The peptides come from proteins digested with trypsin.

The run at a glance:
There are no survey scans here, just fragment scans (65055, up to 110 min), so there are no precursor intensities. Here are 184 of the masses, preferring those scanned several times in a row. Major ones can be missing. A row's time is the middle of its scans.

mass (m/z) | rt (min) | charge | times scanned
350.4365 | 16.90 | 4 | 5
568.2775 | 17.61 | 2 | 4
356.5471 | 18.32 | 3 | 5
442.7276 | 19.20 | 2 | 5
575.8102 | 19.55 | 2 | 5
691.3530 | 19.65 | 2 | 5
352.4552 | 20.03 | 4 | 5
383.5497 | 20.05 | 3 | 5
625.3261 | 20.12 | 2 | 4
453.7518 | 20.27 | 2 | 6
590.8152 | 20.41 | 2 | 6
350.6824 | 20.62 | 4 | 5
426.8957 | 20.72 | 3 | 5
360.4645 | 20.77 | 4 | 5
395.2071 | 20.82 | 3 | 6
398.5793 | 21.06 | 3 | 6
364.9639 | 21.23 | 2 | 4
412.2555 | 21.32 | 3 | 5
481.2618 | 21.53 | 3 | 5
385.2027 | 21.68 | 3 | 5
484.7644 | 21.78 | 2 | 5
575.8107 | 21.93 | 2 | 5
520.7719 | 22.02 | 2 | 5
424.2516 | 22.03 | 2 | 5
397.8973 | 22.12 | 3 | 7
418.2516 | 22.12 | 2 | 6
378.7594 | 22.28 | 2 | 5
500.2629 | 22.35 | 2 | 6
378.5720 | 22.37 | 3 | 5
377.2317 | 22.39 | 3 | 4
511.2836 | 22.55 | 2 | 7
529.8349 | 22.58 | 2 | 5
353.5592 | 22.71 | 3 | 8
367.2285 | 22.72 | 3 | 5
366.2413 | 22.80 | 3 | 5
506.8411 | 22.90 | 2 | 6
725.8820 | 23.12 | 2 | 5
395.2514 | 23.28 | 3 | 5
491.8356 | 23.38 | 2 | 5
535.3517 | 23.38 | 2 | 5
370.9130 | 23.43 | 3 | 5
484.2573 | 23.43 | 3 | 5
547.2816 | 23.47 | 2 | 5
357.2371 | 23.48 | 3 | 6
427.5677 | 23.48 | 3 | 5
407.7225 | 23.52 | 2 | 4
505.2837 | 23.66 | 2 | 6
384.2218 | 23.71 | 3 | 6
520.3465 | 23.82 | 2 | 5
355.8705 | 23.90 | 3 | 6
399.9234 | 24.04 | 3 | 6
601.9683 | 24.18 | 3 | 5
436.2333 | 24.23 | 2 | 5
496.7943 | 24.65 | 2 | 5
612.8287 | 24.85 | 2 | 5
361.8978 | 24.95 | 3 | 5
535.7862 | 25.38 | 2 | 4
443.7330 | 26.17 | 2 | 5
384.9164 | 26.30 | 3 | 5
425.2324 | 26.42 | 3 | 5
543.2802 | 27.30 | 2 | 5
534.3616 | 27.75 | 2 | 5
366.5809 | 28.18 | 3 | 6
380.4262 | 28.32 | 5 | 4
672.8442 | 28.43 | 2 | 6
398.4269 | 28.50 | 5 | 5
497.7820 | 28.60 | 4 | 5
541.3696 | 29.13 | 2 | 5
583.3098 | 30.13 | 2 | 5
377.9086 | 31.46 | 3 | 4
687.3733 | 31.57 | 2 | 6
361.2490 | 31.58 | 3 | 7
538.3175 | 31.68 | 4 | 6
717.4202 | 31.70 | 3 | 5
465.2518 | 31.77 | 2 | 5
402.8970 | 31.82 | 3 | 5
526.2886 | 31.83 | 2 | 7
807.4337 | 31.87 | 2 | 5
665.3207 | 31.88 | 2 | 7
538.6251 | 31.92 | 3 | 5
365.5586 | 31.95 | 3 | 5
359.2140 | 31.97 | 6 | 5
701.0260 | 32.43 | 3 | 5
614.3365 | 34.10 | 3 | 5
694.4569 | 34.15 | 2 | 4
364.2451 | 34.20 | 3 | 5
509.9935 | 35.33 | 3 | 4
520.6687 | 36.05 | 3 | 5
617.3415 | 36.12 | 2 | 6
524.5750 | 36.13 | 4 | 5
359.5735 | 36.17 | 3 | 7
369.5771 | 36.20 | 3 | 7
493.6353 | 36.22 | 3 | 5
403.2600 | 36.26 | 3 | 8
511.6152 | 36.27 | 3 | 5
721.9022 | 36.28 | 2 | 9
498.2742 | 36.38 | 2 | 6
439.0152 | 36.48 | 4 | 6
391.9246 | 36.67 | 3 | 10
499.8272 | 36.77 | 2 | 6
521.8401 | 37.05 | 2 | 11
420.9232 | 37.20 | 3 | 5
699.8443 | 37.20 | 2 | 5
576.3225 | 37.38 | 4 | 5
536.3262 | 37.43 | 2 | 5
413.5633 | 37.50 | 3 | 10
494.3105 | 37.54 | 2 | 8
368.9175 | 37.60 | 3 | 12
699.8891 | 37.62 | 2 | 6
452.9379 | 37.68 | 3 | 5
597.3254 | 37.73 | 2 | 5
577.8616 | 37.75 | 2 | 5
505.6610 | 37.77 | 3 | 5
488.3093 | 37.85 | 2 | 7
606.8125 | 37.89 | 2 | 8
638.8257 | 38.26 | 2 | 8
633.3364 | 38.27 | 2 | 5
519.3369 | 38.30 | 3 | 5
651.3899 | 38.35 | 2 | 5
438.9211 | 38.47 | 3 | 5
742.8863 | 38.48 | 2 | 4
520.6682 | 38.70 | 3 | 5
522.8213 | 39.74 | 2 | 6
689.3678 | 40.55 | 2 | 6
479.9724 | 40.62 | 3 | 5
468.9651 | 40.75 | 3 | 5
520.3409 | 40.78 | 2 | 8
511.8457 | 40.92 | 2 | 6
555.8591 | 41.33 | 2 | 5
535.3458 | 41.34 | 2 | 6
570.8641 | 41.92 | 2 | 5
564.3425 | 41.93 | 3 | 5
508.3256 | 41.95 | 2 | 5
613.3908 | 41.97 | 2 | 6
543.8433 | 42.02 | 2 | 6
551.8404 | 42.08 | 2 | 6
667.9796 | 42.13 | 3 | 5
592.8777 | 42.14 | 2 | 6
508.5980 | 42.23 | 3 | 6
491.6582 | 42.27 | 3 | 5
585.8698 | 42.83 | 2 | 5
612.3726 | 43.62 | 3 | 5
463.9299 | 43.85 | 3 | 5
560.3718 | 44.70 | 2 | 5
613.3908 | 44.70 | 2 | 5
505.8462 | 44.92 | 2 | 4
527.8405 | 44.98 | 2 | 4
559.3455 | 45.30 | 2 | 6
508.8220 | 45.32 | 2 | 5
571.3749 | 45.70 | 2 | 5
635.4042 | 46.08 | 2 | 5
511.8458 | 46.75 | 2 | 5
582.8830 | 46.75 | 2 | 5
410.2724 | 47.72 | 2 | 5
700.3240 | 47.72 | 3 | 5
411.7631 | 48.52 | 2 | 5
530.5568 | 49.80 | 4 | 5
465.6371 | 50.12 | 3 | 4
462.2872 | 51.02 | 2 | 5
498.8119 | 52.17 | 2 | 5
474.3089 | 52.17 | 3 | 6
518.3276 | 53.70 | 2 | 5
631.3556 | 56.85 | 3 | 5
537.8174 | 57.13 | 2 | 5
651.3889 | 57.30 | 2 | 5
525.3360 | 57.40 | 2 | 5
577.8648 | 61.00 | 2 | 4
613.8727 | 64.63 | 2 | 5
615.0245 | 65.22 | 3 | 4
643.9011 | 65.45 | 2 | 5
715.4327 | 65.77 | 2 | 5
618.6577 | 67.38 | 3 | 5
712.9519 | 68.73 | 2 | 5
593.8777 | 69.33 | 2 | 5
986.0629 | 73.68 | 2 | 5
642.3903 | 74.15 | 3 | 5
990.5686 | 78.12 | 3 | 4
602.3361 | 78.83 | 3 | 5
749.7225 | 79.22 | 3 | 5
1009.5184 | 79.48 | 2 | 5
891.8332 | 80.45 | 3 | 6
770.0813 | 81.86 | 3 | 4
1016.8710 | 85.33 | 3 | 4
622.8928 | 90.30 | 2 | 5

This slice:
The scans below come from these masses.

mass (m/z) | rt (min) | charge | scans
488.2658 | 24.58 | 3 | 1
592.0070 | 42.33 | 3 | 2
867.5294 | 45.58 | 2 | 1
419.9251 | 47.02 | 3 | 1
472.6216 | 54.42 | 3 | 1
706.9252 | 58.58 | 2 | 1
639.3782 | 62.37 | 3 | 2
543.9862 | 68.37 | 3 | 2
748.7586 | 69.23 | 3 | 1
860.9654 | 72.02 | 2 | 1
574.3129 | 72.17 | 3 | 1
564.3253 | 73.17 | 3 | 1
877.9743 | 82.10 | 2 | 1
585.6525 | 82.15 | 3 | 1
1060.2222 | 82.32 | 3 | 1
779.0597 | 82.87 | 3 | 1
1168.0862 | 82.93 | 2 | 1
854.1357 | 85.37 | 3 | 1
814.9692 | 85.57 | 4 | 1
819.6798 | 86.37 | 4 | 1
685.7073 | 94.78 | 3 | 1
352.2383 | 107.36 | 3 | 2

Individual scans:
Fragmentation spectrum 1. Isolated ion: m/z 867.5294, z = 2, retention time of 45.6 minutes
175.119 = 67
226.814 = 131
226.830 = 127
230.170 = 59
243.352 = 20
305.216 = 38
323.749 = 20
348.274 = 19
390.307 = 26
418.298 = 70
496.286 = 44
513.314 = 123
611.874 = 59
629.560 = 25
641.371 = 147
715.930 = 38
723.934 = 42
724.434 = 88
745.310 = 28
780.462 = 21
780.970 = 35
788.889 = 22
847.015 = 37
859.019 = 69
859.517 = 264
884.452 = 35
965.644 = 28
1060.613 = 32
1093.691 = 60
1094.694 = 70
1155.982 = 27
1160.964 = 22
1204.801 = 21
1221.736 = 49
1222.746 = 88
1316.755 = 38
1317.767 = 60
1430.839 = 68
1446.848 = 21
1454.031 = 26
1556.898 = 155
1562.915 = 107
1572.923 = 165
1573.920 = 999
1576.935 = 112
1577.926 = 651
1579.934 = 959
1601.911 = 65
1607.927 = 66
Interpretation: [TMTpro]-LK[TMTpro]NEQPQIR, 90%
What each peak is: y1 = 175.119, y4 = 513.314, y5 = 641.371, y7 = 884.452, y8 = 1316.755, b1 = 418.298, b4 = 1093.691, b5 = 1221.736, b7 = 1446.848, b7 2+ = 723.934, b8 2+ = 780.462, y4-NH3 = 496.286, a1 = 390.307, precursor-NH3 2+ = 859.019, cleaved tag = 305.216, b8 2+ isotope = 780.970, b4 isotope = 1094.694, y8 isotope = 1317.767

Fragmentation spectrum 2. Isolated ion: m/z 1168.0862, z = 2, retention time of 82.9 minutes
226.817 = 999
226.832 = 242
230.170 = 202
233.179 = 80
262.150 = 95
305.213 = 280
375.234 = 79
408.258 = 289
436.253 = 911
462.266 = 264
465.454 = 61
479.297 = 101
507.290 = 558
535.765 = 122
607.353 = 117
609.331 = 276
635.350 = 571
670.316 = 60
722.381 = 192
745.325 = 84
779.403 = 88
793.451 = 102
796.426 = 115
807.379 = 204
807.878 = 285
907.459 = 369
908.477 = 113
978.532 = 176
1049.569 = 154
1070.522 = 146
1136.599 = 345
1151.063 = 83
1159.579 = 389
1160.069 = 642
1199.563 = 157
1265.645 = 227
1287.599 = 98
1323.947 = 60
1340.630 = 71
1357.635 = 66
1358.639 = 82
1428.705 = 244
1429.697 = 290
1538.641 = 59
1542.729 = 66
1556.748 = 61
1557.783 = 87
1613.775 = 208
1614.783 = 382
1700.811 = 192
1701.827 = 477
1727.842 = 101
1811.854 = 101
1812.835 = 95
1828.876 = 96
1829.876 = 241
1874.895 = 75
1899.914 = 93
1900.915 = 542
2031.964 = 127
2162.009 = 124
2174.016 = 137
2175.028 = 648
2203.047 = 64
Interpretation: [TMTpro]-MAQSGQYESAANALFSLSR, 99%
What each peak is: y2 = 262.150, y3 = 375.234, y4 = 462.266, y5 = 609.331, y7 = 793.451, y9 = 978.532, y10 = 1049.569, y11 = 1136.599, y12 = 1265.645, y13 = 1428.705, y16 = 1700.811, y17 = 1828.876, y18 = 1899.914, b1 = 436.253, b2 = 507.290, b3 = 635.350, b4 = 722.381, b5 = 779.403, b6 = 907.459, b7 = 1070.522, b8 = 1199.563, b10 = 1357.635, y17-NH3 = 1811.854, a1 = 408.258, a2 = 479.297, a3 = 607.353, precursor-NH3 2+ = 1159.579, cleaved tag = 305.213, b10 isotope = 1358.639, y13 isotope = 1429.697

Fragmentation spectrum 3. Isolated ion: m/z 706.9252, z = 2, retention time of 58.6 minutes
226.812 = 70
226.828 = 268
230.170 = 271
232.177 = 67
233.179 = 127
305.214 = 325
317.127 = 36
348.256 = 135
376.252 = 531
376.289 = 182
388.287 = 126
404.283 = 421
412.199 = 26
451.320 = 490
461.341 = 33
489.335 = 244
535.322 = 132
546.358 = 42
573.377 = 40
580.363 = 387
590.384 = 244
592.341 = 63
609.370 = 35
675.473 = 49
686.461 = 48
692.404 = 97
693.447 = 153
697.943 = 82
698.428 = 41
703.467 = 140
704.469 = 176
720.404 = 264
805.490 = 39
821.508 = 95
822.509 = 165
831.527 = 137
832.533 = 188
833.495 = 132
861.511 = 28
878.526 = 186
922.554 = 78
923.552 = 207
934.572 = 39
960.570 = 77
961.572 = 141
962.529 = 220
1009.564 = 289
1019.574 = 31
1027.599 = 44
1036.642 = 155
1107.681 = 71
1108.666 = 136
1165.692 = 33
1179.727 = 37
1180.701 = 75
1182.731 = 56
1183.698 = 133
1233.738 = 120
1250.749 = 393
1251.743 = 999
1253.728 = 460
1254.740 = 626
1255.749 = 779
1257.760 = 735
Interpretation: [TMTpro]-VMGQIEK[TMTpro], 99%
What each peak is: y1 = 451.320, y2 = 580.363, y3 = 693.447, y4 = 821.508, y5 = 878.526, y6 = 1009.564, b1 = 404.283, b2 = 535.322, b3 = 592.341, b4 = 720.404, b5 = 833.495, b6 = 962.529, a1 = 376.289, a4 = 692.404, a5 = 805.490, int. MGQ = 317.127, cleaved tag = 305.214
Apparently also in the isolation window: [TMTpro]-ALTLQEK[TMTpro]/2 at m/z 705.94, with b2 = 489.335, b3 = 590.384, b4 = 703.467, b5 = 831.527, y5 = 922.554, b6 = 960.570

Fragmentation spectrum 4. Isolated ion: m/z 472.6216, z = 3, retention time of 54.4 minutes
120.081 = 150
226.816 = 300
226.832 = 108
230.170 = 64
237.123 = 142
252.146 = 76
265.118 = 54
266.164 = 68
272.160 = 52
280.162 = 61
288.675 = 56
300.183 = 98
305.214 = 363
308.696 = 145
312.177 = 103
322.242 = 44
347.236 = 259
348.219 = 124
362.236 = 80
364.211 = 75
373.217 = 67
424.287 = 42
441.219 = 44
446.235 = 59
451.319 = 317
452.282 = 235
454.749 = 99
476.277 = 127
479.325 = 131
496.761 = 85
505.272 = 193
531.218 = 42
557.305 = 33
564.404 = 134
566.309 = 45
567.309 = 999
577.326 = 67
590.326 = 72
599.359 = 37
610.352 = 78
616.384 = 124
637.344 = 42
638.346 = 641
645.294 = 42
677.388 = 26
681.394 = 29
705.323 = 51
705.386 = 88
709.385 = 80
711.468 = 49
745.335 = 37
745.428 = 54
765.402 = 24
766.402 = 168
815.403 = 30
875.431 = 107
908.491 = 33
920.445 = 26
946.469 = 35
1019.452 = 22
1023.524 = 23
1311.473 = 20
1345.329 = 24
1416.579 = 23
Interpretation: [TMTpro]-GNTQFIK[TMTpro], 90%
What each peak is: y1 = 451.319, y2 = 564.404, y3 = 711.468, b1 = 362.236, b2 = 476.277, b3 = 577.326, b4 = 705.386, a4 = 677.388, imm F = 120.081, cleaved tag = 305.214

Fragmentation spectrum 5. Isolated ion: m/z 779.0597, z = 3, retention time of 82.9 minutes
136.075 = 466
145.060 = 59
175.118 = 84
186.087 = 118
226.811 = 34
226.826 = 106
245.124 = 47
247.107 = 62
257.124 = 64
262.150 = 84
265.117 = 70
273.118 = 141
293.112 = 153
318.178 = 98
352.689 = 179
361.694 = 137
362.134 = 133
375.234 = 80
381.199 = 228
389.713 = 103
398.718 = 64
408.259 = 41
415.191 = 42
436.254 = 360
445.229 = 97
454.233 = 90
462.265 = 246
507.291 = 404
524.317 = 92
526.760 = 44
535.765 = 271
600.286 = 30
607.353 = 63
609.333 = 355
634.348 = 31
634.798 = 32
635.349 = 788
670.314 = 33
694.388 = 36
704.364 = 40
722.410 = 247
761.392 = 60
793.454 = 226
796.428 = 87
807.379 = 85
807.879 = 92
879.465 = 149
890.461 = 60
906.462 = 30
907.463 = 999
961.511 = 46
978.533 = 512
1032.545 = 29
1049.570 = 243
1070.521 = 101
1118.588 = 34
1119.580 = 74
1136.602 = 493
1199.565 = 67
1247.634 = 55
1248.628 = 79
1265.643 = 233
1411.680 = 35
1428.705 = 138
The same neutral mass as scan 2, at another charge and at about the same time. Shared peaks include that scan's y4, y5, y7, y9, y10, y11, y12 and y13.
Interpretation: [TMTpro]-MAQSGQYESAANALFSLSR, 99%
What each peak is: y1 = 175.118, y2 = 262.150, y3 = 375.234, y4 = 462.265, y5 = 609.333, y6 = 722.410, y7 = 793.454, y9 = 978.533, y10 = 1049.570, y11 = 1136.602, y12 = 1265.643, y13 = 1428.705, b1 = 436.254, b2 = 507.291, b3 = 635.349, b6 = 907.463, b7 = 1070.521, b8 = 1199.565, y2-NH3 = 245.124, y8-NH3 = 890.461, y9-NH3 = 961.511, y10-NH3 = 1032.545, y11-H2O = 1118.588, y11-NH3 = 1119.580, y12-H2O = 1247.634, y12-NH3 = 1248.628, y13-NH3 = 1411.680, b4-H2O = 704.364, b5-H2O = 761.392, a1 = 408.259, a3 = 607.353, a6 = 879.465, int. SG = 145.060, int. GQ = 186.087, int. AAN = 257.124, int. YE-CO = 265.117, int. QSG = 273.118, int. YE = 293.112, imm Y = 136.075

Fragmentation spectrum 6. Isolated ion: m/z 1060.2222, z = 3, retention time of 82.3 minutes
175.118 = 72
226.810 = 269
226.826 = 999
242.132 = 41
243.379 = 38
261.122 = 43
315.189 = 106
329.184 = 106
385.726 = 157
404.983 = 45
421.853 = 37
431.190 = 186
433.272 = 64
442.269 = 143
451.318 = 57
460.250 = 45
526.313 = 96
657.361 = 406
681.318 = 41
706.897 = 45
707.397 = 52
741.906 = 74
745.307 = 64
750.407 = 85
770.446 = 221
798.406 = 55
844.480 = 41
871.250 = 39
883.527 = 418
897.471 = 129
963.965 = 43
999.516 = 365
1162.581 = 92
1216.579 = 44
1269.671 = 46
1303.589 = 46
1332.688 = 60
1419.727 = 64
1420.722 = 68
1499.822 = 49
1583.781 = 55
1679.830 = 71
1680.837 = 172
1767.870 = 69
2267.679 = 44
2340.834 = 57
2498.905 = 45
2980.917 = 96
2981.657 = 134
Interpretation: [TMTpro]-QSHILPAFDVSPYSGLYPNTQVVADR, 99%
What each peak is: y1 = 175.118, y4 = 460.250, y9 = 999.516, y10 = 1162.581, y12 = 1332.688, y13 = 1419.727, y15 = 1679.830, b1 = 433.272, b3 = 657.361, b3 2+ = 329.184, b4 = 770.446, b4 2+ = 385.726, b5 = 883.527, b5 2+ = 442.269, b7 2+ = 526.313, b10 2+ = 706.897, b11 = 1499.822, b11 2+ = 750.407, int. PY = 261.122, int. PAFD = 431.190, int. PYSGLY = 681.318, b10 2+ isotope = 707.397, y13 isotope = 1420.722

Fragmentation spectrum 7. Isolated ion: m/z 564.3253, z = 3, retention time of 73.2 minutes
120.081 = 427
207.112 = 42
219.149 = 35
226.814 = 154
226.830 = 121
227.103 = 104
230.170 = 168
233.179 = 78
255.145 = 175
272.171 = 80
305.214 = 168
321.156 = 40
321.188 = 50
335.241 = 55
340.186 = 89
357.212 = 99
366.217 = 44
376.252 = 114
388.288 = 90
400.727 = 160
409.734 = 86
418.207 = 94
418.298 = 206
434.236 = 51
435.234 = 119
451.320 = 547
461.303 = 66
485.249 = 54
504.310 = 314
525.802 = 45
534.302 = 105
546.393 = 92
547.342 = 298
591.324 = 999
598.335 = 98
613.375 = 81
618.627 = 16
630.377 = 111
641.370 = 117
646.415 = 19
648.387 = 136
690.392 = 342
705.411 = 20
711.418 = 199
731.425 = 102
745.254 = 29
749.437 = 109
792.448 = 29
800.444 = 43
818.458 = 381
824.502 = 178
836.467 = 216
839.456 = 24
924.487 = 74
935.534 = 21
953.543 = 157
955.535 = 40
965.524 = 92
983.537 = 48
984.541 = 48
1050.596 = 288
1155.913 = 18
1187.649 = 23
Interpretation: [TMTpro]-AQHPEILLFYR, 99%
What each peak is: y3 = 485.249, y4 = 598.335, y5 = 711.418, y6 = 824.502, y7 = 953.543, y8 = 1050.596, y8 2+ = 525.802, y9 = 1187.649, b1 = 376.252, b2 = 504.310, b3 = 641.370, b3 2+ = 321.188, b5 2+ = 434.236, y2-NH3 = 321.156, y7-H2O = 935.534, a3 = 613.375, int. PEI = 340.186, imm F = 120.081, cleaved tag = 305.214

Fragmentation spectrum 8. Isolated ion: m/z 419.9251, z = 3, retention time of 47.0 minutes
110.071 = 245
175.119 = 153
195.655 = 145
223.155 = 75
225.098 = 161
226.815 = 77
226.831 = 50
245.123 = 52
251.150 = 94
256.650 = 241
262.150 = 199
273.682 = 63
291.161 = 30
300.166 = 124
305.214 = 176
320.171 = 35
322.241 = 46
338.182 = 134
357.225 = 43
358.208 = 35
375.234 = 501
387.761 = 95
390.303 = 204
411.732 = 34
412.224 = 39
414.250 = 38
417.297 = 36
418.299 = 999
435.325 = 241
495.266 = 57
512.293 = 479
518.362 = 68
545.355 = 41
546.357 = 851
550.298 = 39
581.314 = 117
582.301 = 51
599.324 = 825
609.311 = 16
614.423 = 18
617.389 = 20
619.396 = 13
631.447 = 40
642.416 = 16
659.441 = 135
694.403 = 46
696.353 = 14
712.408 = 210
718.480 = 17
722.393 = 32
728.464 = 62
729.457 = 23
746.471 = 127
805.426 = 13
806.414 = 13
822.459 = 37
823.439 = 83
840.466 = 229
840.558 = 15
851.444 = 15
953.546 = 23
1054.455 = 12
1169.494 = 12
Interpretation: [TMTpro]-IQISHISR, 99%
What each peak is: y1 = 175.119, y2 = 262.150, y3 = 375.234, y4 = 512.293, y4 2+ = 256.650, y5 = 599.324, y5 2+ = 300.166, y6 = 712.408, y7 = 840.466, b1 = 418.299, b2 = 546.357, b3 = 659.441, b4 = 746.471, y2-NH3 = 245.123, y3-H2O = 357.225, y3-NH3 = 358.208, y4-NH3 = 495.266, y5-H2O = 581.314, y5-NH3 = 582.301, y5-H2O 2+ = 291.161, y6-H2O = 694.403, y7-H2O = 822.459, y7-NH3 = 823.439, y7-H2O 2+ = 411.732, y7-NH3 2+ = 412.224, b3-NH3 = 642.416, b4-H2O = 728.464, a1 = 390.303, a2 = 518.362, a3 = 631.447, a4 = 718.480, precursor-NH3 3+ = 414.250, int. HI-CO = 223.155, int. SH = 225.098, int. HI = 251.150, int. ISH-H2O = 320.171, int. ISH = 338.182, imm H = 110.071, cleaved tag = 305.214

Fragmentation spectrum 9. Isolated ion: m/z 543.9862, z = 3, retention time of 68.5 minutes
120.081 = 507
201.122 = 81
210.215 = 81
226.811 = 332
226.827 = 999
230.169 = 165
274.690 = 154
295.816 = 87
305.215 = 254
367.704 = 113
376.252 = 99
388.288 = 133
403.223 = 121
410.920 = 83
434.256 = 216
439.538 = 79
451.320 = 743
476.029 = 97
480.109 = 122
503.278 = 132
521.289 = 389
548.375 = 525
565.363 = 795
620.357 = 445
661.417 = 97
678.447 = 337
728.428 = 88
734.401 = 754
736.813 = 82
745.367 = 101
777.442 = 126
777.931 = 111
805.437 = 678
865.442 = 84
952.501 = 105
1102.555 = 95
Interpretation: [TMTpro]-ESVNAFLNK[TMTpro], 99%
What each peak is: y1 = 451.320, y2 = 565.363, y3 = 678.447, b1 = 434.256, b2 = 521.289, b3 = 620.357, b4 = 734.401, b5 = 805.437, b6 = 952.501, y3-NH3 = 661.417, b2-H2O = 503.278, a5 = 777.442, imm F = 120.081, cleaved tag = 305.215

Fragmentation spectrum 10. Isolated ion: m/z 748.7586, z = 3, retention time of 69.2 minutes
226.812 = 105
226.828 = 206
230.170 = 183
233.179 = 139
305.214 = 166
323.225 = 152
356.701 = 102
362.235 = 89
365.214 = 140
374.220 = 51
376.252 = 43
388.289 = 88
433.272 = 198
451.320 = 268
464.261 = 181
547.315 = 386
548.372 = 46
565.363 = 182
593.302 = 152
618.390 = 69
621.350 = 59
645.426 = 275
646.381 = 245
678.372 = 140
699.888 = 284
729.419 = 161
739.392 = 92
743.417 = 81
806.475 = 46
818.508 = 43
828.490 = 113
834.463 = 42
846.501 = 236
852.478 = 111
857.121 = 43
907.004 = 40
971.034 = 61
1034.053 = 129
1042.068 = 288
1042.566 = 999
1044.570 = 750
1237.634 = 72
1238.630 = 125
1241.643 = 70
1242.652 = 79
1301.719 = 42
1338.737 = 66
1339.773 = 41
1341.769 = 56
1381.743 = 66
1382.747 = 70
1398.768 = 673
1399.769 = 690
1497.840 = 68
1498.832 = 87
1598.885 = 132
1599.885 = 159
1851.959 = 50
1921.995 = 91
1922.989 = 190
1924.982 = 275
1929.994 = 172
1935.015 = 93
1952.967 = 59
Interpretation: [TMTpro]-GANVTVPFK[TMTpro]EEAFAR, 99%
What each peak is: y4 = 464.261, y5 = 593.302, y8 = 1301.719, y9 = 1398.768, y9 2+ = 699.888, y10 = 1497.840, y11 = 1598.885, b1 = 362.235, b2 = 433.272, b3 = 547.315, b4 = 646.381, b6 = 846.501, y9-NH3 = 1381.743, b5-H2O = 729.419, b6-H2O = 828.490, a4 = 618.390, a6 = 818.508, int. PFK[TMTpro]E = 806.475, cleaved tag = 305.214, y9-NH3 isotope = 1382.747, y9 isotope = 1399.769, y10 isotope = 1498.832, y11 isotope = 1599.885

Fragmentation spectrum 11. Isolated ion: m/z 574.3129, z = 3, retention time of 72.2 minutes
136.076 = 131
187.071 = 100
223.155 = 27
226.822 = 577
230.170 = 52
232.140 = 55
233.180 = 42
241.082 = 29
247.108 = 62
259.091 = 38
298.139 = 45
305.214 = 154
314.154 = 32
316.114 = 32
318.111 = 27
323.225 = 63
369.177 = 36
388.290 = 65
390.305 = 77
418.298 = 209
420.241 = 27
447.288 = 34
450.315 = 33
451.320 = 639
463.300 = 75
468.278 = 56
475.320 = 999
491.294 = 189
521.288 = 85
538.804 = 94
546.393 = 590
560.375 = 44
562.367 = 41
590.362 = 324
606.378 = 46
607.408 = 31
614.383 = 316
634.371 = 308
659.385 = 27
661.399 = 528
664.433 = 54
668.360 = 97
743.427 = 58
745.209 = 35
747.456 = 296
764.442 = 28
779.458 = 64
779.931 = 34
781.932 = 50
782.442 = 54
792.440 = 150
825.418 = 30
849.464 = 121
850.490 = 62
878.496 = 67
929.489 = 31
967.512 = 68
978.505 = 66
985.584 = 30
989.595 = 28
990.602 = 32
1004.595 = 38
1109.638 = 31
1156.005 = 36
Interpretation: [TMTpro]-WVAMGEEYK[TMTpro], 99%
What each peak is: y1 = 451.320, y2 = 614.383, y3 = 743.427, y5 = 929.489, b1 = 491.294, b2 = 590.362, b3 = 661.399, b4 = 792.440, b5 = 849.464, b6 = 978.505, a1 = 463.300, a2 = 562.367, a4 = 764.442, int. GEE = 316.114, int. MGE = 318.111, imm Y = 136.076, cleaved tag = 305.214

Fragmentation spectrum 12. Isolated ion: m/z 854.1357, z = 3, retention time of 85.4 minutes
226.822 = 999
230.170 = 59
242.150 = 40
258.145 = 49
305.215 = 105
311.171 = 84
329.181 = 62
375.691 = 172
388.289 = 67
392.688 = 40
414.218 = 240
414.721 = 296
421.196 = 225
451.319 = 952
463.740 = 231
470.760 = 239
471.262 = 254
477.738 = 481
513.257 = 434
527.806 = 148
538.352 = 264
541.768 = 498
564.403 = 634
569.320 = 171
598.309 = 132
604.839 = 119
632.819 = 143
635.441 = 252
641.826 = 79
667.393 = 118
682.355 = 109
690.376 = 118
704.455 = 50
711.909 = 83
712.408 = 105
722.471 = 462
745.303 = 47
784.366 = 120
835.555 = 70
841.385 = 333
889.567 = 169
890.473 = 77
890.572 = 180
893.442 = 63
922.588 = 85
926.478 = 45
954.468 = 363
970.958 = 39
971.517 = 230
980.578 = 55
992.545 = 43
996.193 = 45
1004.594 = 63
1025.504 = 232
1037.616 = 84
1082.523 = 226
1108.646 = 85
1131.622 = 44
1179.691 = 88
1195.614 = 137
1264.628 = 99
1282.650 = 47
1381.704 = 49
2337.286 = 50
Interpretation: [TMTpro]-TM[Oxidation]AC[Carbamidomethyl]GIAGLSVAADSLSAIK[TMTpro], 99%
What each peak is: y1 = 451.319, y2 = 564.403, y3 = 635.441, y4 = 722.471, y5 = 835.555, y6 = 922.588, y7 = 1037.616, y8 = 1108.646, y9 = 1179.691, b4 = 784.366, b5 = 841.385, b6 = 954.468, b7 = 1025.504, b8 = 1082.523, b9 = 1195.614, b10 = 1282.650, b11 = 1381.704, y4-H2O = 704.455, b6-CH4SO = 890.473, b10-H2O = 1264.628, a6 = 926.478, int. GIA = 242.150, int. GLS = 258.145, int. AGLS = 329.181, cleaved tag = 305.215

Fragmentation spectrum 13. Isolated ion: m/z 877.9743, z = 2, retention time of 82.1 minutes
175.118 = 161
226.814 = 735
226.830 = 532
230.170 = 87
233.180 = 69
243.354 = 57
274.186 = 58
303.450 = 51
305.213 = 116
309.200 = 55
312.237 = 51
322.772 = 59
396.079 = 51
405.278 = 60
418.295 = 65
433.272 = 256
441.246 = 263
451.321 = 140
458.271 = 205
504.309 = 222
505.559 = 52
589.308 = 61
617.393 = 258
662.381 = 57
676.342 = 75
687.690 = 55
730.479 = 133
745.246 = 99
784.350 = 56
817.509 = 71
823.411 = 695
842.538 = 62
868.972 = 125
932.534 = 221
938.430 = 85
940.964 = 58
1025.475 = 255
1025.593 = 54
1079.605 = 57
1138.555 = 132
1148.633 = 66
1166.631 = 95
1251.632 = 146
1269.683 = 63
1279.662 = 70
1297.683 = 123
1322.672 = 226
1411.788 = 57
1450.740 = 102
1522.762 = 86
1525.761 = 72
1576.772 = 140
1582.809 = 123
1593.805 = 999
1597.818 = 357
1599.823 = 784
Interpretation: [TMTpro]-QALLSDFSMPSVR, 99%
What each peak is: y1 = 175.118, y2 = 274.186, y4 = 458.271, y5 = 589.308, y6 = 676.342, y7 = 823.411, y8 = 938.430, y9 = 1025.475, y10 = 1138.555, y11 = 1251.632, y12 = 1322.672, b1 = 433.272, b2 = 504.309, b3 = 617.393, b4 = 730.479, b5 = 817.509, b6 = 932.534, b7 = 1079.605, b8 = 1166.631, b9 = 1297.683, y4-NH3 = 441.246, b8-H2O = 1148.633, b9-H2O = 1279.662, a1 = 405.278, a9 = 1269.683, precursor-H2O 2+ = 868.972, cleaved tag = 305.213

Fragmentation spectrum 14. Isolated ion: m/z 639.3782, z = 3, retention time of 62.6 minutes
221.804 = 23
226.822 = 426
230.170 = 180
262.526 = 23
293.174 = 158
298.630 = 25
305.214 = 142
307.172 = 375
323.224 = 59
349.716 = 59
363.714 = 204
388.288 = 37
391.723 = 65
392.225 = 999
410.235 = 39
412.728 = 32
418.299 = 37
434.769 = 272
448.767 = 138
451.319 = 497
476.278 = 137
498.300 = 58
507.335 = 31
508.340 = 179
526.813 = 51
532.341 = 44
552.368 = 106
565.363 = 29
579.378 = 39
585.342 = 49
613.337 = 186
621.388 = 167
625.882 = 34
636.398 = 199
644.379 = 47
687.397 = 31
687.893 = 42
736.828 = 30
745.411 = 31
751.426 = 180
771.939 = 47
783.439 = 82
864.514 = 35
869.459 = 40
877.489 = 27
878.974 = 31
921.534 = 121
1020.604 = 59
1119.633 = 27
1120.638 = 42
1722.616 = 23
Interpretation: [TMTpro]-GNHLGIVGLN[Deamidated]GAGK[TMTpro], 99%
What each peak is: y1 = 451.319, y2 = 508.340, y3 = 579.378, y4 = 636.398, y5 = 751.426, y6 = 864.514, y7 = 921.534, y8 = 1020.604, b2 = 476.278, b3 = 613.337, b3 2+ = 307.172, b4 2+ = 363.714, b5 = 783.439, b5 2+ = 392.225, b6 2+ = 448.767, b7 2+ = 498.300, b8 2+ = 526.813, a3 = 585.342, cleaved tag = 305.214

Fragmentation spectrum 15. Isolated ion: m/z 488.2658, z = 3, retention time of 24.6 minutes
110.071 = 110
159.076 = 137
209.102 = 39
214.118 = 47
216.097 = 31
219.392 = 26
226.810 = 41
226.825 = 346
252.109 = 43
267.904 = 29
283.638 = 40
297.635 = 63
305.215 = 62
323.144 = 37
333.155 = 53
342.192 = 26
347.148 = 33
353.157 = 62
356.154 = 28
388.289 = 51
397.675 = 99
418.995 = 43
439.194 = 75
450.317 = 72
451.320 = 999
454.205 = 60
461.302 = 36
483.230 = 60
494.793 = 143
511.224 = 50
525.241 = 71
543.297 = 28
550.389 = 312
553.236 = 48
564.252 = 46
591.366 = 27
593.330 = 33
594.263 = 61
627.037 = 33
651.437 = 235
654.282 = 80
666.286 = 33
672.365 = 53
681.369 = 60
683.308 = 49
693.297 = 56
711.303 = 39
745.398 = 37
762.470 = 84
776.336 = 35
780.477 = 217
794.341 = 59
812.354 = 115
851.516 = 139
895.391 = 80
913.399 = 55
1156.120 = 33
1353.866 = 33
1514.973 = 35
Interpretation: TGTTNHAETVK[TMTpro], 99%
What each peak is: y1 = 451.320, y2 = 550.389, y3 = 651.437, y4 = 780.477, y5 = 851.516, y6 2+ = 494.793, y10 2+ = 681.369, b2 = 159.076, b7 = 683.308, b8 = 812.354, b9 = 913.399, y4-H2O = 762.470, y7-NH3 2+ = 543.297, y8-H2O 2+ = 593.330, y10-H2O 2+ = 672.365, b6-H2O = 594.263, b6-H2O 2+ = 297.635, b7-NH3 = 666.286, b7-H2O 2+ = 333.155, b8-H2O = 794.341, b8-H2O 2+ = 397.675, b9-H2O = 895.391, int. HA = 209.102, int. TN = 216.097, int. NH = 252.109, int. NHA = 323.144, int. TNH = 353.157, int. HAET = 439.194, int. TTNH = 454.205, imm H = 110.071, cleaved tag = 305.215

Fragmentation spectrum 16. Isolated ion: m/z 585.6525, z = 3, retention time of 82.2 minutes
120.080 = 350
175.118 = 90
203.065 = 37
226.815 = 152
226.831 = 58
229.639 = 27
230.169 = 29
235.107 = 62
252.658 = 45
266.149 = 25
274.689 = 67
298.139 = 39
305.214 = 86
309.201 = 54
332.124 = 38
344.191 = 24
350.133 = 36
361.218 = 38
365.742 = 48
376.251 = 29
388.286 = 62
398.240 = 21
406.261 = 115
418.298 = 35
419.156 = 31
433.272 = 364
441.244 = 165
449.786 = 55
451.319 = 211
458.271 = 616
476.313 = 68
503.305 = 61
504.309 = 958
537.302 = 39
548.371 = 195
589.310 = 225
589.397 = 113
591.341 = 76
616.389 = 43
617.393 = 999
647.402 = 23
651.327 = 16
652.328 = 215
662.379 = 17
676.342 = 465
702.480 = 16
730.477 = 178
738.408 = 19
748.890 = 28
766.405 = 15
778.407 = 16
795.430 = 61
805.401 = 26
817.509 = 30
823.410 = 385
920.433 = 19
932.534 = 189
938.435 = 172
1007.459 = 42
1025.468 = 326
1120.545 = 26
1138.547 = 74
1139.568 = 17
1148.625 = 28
The same neutral mass as scan 13, in a different charge state and at about the same time. The peaks in common include that scan's y1, y4, y5, y6, y7, y8, y9 and y10.
Interpretation: [TMTpro]-QALLSDFSMPSVR, 99%
What each peak is: y1 = 175.118, y3 = 361.218, y4 = 458.271, y4 2+ = 229.639, y5 = 589.310, y6 = 676.342, y7 = 823.410, y8 = 938.435, y9 = 1025.468, y10 = 1138.547, b1 = 433.272, b2 = 504.309, b3 = 617.393, b4 = 730.477, b5 = 817.509, b6 = 932.534, y3-NH3 = 344.191, y4-NH3 = 441.244, y7-H2O = 805.401, y8-H2O = 920.433, y9-H2O = 1007.459, y10-H2O = 1120.545, b8-H2O = 1148.625, a2 = 476.313, a3 = 589.397, a4 = 702.480, int. SD = 203.065, int. FS = 235.107, int. SDF-H2O = 332.124, int. SDF = 350.133, imm F = 120.080, cleaved tag = 305.214

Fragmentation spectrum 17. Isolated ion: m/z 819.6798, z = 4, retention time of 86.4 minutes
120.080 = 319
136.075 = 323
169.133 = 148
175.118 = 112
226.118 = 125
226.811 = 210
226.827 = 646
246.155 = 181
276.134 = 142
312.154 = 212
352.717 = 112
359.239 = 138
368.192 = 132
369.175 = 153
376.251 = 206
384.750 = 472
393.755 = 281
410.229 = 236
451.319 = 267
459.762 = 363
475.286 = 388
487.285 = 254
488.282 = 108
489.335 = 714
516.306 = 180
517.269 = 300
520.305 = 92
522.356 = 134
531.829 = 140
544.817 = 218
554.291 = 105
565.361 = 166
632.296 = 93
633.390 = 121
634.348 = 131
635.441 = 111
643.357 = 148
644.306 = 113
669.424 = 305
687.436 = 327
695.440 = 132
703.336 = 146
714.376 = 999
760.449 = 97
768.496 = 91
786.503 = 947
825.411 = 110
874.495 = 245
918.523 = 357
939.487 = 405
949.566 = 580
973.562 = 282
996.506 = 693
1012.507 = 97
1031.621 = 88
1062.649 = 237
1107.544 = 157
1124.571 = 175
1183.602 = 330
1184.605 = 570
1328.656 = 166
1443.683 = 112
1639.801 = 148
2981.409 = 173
Interpretation: [TMTpro]-AIPTVYLFQNGQPVDGFQGPQPEEAIR, 99%
What each peak is: y1 = 175.118, y3 = 359.239, y4 = 488.282, y6 = 714.376, y8 = 939.487, y9 = 996.506, y10 = 1124.571, y12 = 1328.656, y13 = 1443.683, y15 = 1639.801, b1 = 376.251, b2 = 489.335, b4 = 687.436, b5 = 786.503, b6 = 949.566, b7 = 1062.649, y7-NH3 = 825.411, b4-H2O = 669.424, b5-H2O = 768.496, int. QP = 226.118, int. FQ = 276.134, int. PVD = 312.154, int. PVDG = 369.175, int. PVDGFQ = 644.306, imm F = 120.080, imm Y = 136.075

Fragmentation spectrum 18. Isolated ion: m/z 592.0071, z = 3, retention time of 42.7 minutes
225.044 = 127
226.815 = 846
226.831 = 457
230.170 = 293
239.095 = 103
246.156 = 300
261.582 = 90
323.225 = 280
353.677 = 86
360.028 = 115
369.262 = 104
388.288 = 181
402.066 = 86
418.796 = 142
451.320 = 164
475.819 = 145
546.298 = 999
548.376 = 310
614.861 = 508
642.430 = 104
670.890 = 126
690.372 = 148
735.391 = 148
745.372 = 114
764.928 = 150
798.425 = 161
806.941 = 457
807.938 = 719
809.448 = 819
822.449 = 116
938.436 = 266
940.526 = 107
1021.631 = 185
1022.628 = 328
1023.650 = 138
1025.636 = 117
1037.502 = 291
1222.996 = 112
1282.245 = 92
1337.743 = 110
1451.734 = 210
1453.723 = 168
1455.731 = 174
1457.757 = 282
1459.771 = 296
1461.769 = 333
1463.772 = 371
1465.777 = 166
Interpretation: [TMTpro]-K[TMTpro]VNYN[Deamidated]VSNAR, 95%
What each peak is: y2 = 246.156, y5 = 546.298, y8 = 938.436, y9 = 1037.502, b1 2+ = 369.262, b2 2+ = 418.796, b3 2+ = 475.819, b5 2+ = 614.861, b8 2+ = 764.928

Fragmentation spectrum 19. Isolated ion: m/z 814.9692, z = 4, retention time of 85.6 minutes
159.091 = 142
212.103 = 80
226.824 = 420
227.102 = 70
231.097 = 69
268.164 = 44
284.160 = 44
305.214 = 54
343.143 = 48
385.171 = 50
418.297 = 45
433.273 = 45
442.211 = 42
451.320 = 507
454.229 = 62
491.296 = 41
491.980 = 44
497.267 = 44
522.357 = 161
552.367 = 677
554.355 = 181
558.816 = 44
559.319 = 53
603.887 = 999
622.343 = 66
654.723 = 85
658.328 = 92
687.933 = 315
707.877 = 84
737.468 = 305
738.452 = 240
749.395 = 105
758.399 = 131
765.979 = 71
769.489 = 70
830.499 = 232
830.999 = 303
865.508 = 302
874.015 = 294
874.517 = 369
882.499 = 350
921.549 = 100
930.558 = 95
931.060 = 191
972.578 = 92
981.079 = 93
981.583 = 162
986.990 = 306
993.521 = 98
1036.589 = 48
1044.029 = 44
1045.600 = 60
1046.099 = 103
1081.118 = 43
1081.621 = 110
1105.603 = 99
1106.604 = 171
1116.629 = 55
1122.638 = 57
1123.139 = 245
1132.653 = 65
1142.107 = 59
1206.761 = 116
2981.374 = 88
Interpretation: [TMTpro]-QEIK[TMTpro]VPAVGESITEATIGSWTK[TMTpro], 99%
What each peak is: y1 = 451.320, y2 = 552.367, y3 = 738.452, y5 = 882.499, b1 = 433.273, b4 2+ = 554.355, b5 = 1206.761, b5 2+ = 603.887, b7 2+ = 687.933, b8 2+ = 737.468, b9 2+ = 765.979, b10 2+ = 830.499, b11 2+ = 874.015, b12 2+ = 930.558, b13 2+ = 981.079, b14 2+ = 1045.600, b15 2+ = 1081.118, b11-NH3 2+ = 865.508, b12-H2O 2+ = 921.549, b14-H2O 2+ = 1036.589, b16-H2O 2+ = 1122.638, b16-NH3 2+ = 1123.139, int. TE = 231.097, int. VPA = 268.164, int. PAVGE = 454.229, imm W = 159.091, cleaved tag = 305.214, b10 2+ isotope = 830.999, b11 2+ isotope = 874.517, b12 2+ isotope = 931.060, b13 2+ isotope = 981.583, b14 2+ isotope = 1046.099

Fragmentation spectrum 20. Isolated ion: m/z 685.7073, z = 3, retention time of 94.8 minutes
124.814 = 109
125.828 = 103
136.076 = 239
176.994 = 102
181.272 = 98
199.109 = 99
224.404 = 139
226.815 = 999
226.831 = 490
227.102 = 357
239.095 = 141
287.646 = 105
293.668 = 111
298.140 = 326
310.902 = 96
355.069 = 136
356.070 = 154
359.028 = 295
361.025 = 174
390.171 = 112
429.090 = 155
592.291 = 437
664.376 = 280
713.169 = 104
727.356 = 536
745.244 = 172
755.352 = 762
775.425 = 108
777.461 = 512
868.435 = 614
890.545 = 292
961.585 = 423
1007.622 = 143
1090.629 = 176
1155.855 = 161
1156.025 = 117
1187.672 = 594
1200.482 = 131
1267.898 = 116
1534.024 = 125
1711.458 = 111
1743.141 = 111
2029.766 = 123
Interpretation: [TMTpro]-DDGYLPEALLNYLVR, 99%
What each peak is: y5 = 664.376, y6 = 777.461, y7 = 890.545, y8 = 961.585, y9 = 1090.629, y10 = 1187.672, b3 = 592.291, b4 = 755.352, b5 = 868.435, a4 = 727.356, int. PE-CO = 199.109, int. PE = 227.102, int. PEA = 298.140, imm Y = 136.076

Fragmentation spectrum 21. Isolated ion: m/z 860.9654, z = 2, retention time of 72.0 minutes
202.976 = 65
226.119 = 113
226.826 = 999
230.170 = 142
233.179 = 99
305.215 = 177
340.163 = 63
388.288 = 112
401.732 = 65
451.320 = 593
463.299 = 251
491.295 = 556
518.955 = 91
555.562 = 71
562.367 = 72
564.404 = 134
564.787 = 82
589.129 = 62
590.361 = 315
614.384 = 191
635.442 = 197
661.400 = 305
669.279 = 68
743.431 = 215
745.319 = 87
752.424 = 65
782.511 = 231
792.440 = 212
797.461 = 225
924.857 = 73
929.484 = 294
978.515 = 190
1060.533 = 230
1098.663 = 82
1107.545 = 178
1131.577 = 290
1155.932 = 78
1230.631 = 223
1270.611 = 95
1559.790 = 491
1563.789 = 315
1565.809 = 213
Same neutral mass as scan 11, at another charge and at about the same time. The peaks in common include that scan's b2, b3, b4, b6, y1, y2, y3 and y5.
Interpretation: [TMTpro]-WVAMGEEYK[TMTpro], 99%
What each peak is: y1 = 451.320, y2 = 614.384, y3 = 743.431, y5 = 929.484, y6 = 1060.533, y7 = 1131.577, y8 = 1230.631, b1 = 491.295, b2 = 590.361, b3 = 661.400, b4 = 792.440, b6 = 978.515, b7 = 1107.545, b8 = 1270.611, a1 = 463.299, a2 = 562.367, cleaved tag = 305.215

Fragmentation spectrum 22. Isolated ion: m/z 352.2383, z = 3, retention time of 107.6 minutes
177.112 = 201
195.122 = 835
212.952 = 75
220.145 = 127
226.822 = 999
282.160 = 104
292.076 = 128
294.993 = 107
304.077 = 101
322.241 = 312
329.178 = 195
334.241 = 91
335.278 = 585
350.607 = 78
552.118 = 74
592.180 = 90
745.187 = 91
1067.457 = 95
Interpretation: unassigned

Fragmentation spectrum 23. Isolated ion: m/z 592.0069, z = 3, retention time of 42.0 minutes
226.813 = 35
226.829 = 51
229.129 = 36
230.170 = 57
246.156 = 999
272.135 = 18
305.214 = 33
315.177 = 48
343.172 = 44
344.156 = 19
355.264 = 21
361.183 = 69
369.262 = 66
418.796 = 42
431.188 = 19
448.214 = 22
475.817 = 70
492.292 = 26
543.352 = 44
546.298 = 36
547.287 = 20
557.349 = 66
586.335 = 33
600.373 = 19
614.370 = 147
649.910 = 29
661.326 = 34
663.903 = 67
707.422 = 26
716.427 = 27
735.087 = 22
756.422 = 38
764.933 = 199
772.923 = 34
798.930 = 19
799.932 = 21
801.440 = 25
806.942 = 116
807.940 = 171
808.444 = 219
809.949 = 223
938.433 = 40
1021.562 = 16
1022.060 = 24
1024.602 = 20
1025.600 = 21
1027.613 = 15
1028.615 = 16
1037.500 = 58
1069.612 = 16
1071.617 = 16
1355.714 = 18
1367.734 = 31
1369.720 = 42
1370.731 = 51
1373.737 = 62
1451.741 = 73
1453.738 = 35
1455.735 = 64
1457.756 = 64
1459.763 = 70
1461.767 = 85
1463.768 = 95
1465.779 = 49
The same precursor as scan 18. A modification may sit on another residue here, which would move the fragments between the two sites. Shared peaks include scan 18's b1 2+, b2 2+, b3 2+, b8 2+, y2, y8 and y9.
Interpretation: [TMTpro]-K[TMTpro]VNYNVSN[Deamidated]AR, 99%
What each peak is: y2 = 246.156, y3 = 361.183, y4 = 448.214, y5 = 547.287, y6 = 661.326, y8 = 938.433, y9 = 1037.500, b1 2+ = 369.262, b2 2+ = 418.796, b3 2+ = 475.817, b4 2+ = 557.349, b5 2+ = 614.370, b6 2+ = 663.903, b7 2+ = 707.422, b8 2+ = 764.933, y2-NH3 = 229.129, y3-H2O = 343.172, y3-NH3 = 344.156, y4-NH3 = 431.188, b8-NH3 2+ = 756.422, precursor-NH3 3+ = 586.335, cleaved tag = 305.214

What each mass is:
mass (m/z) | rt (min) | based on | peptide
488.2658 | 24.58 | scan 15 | TGTTNHAETVK[TMTpro]
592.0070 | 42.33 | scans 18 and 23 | [TMTpro]-K[TMTpro]VNYNVSN[Deamidated]AR
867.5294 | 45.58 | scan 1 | [TMTpro]-LK[TMTpro]NEQPQIR
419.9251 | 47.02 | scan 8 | [TMTpro]-IQISHISR
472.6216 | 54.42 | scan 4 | [TMTpro]-GNTQFIK[TMTpro]
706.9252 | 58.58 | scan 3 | [TMTpro]-VMGQIEK[TMTpro]
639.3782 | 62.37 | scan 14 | [TMTpro]-GNHLGIVGLN[Deamidated]GAGK[TMTpro]
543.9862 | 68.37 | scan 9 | [TMTpro]-ESVNAFLNK[TMTpro]
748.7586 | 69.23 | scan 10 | [TMTpro]-GANVTVPFK[TMTpro]EEAFAR
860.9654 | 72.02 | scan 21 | [TMTpro]-WVAMGEEYK[TMTpro]
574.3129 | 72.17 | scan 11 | [TMTpro]-WVAMGEEYK[TMTpro]
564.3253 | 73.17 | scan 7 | [TMTpro]-AQHPEILLFYR
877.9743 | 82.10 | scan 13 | [TMTpro]-QALLSDFSMPSVR
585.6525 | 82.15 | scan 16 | [TMTpro]-QALLSDFSMPSVR
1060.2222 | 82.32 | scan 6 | [TMTpro]-QSHILPAFDVSPYSGLYPNTQVVADR
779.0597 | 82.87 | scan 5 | [TMTpro]-MAQSGQYESAANALFSLSR
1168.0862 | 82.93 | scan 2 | [TMTpro]-MAQSGQYESAANALFSLSR
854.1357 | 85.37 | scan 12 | [TMTpro]-TM[Oxidation]AC[Carbamidomethyl]GIAGLSVAADSLSAIK[TMTpro]
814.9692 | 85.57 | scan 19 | [TMTpro]-QEIK[TMTpro]VPAVGESITEATIGSWTK[TMTpro]
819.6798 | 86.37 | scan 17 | [TMTpro]-AIPTVYLFQNGQPVDGFQGPQPEEAIR
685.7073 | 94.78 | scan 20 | [TMTpro]-DDGYLPEALLNYLVR
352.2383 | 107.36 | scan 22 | unlabelled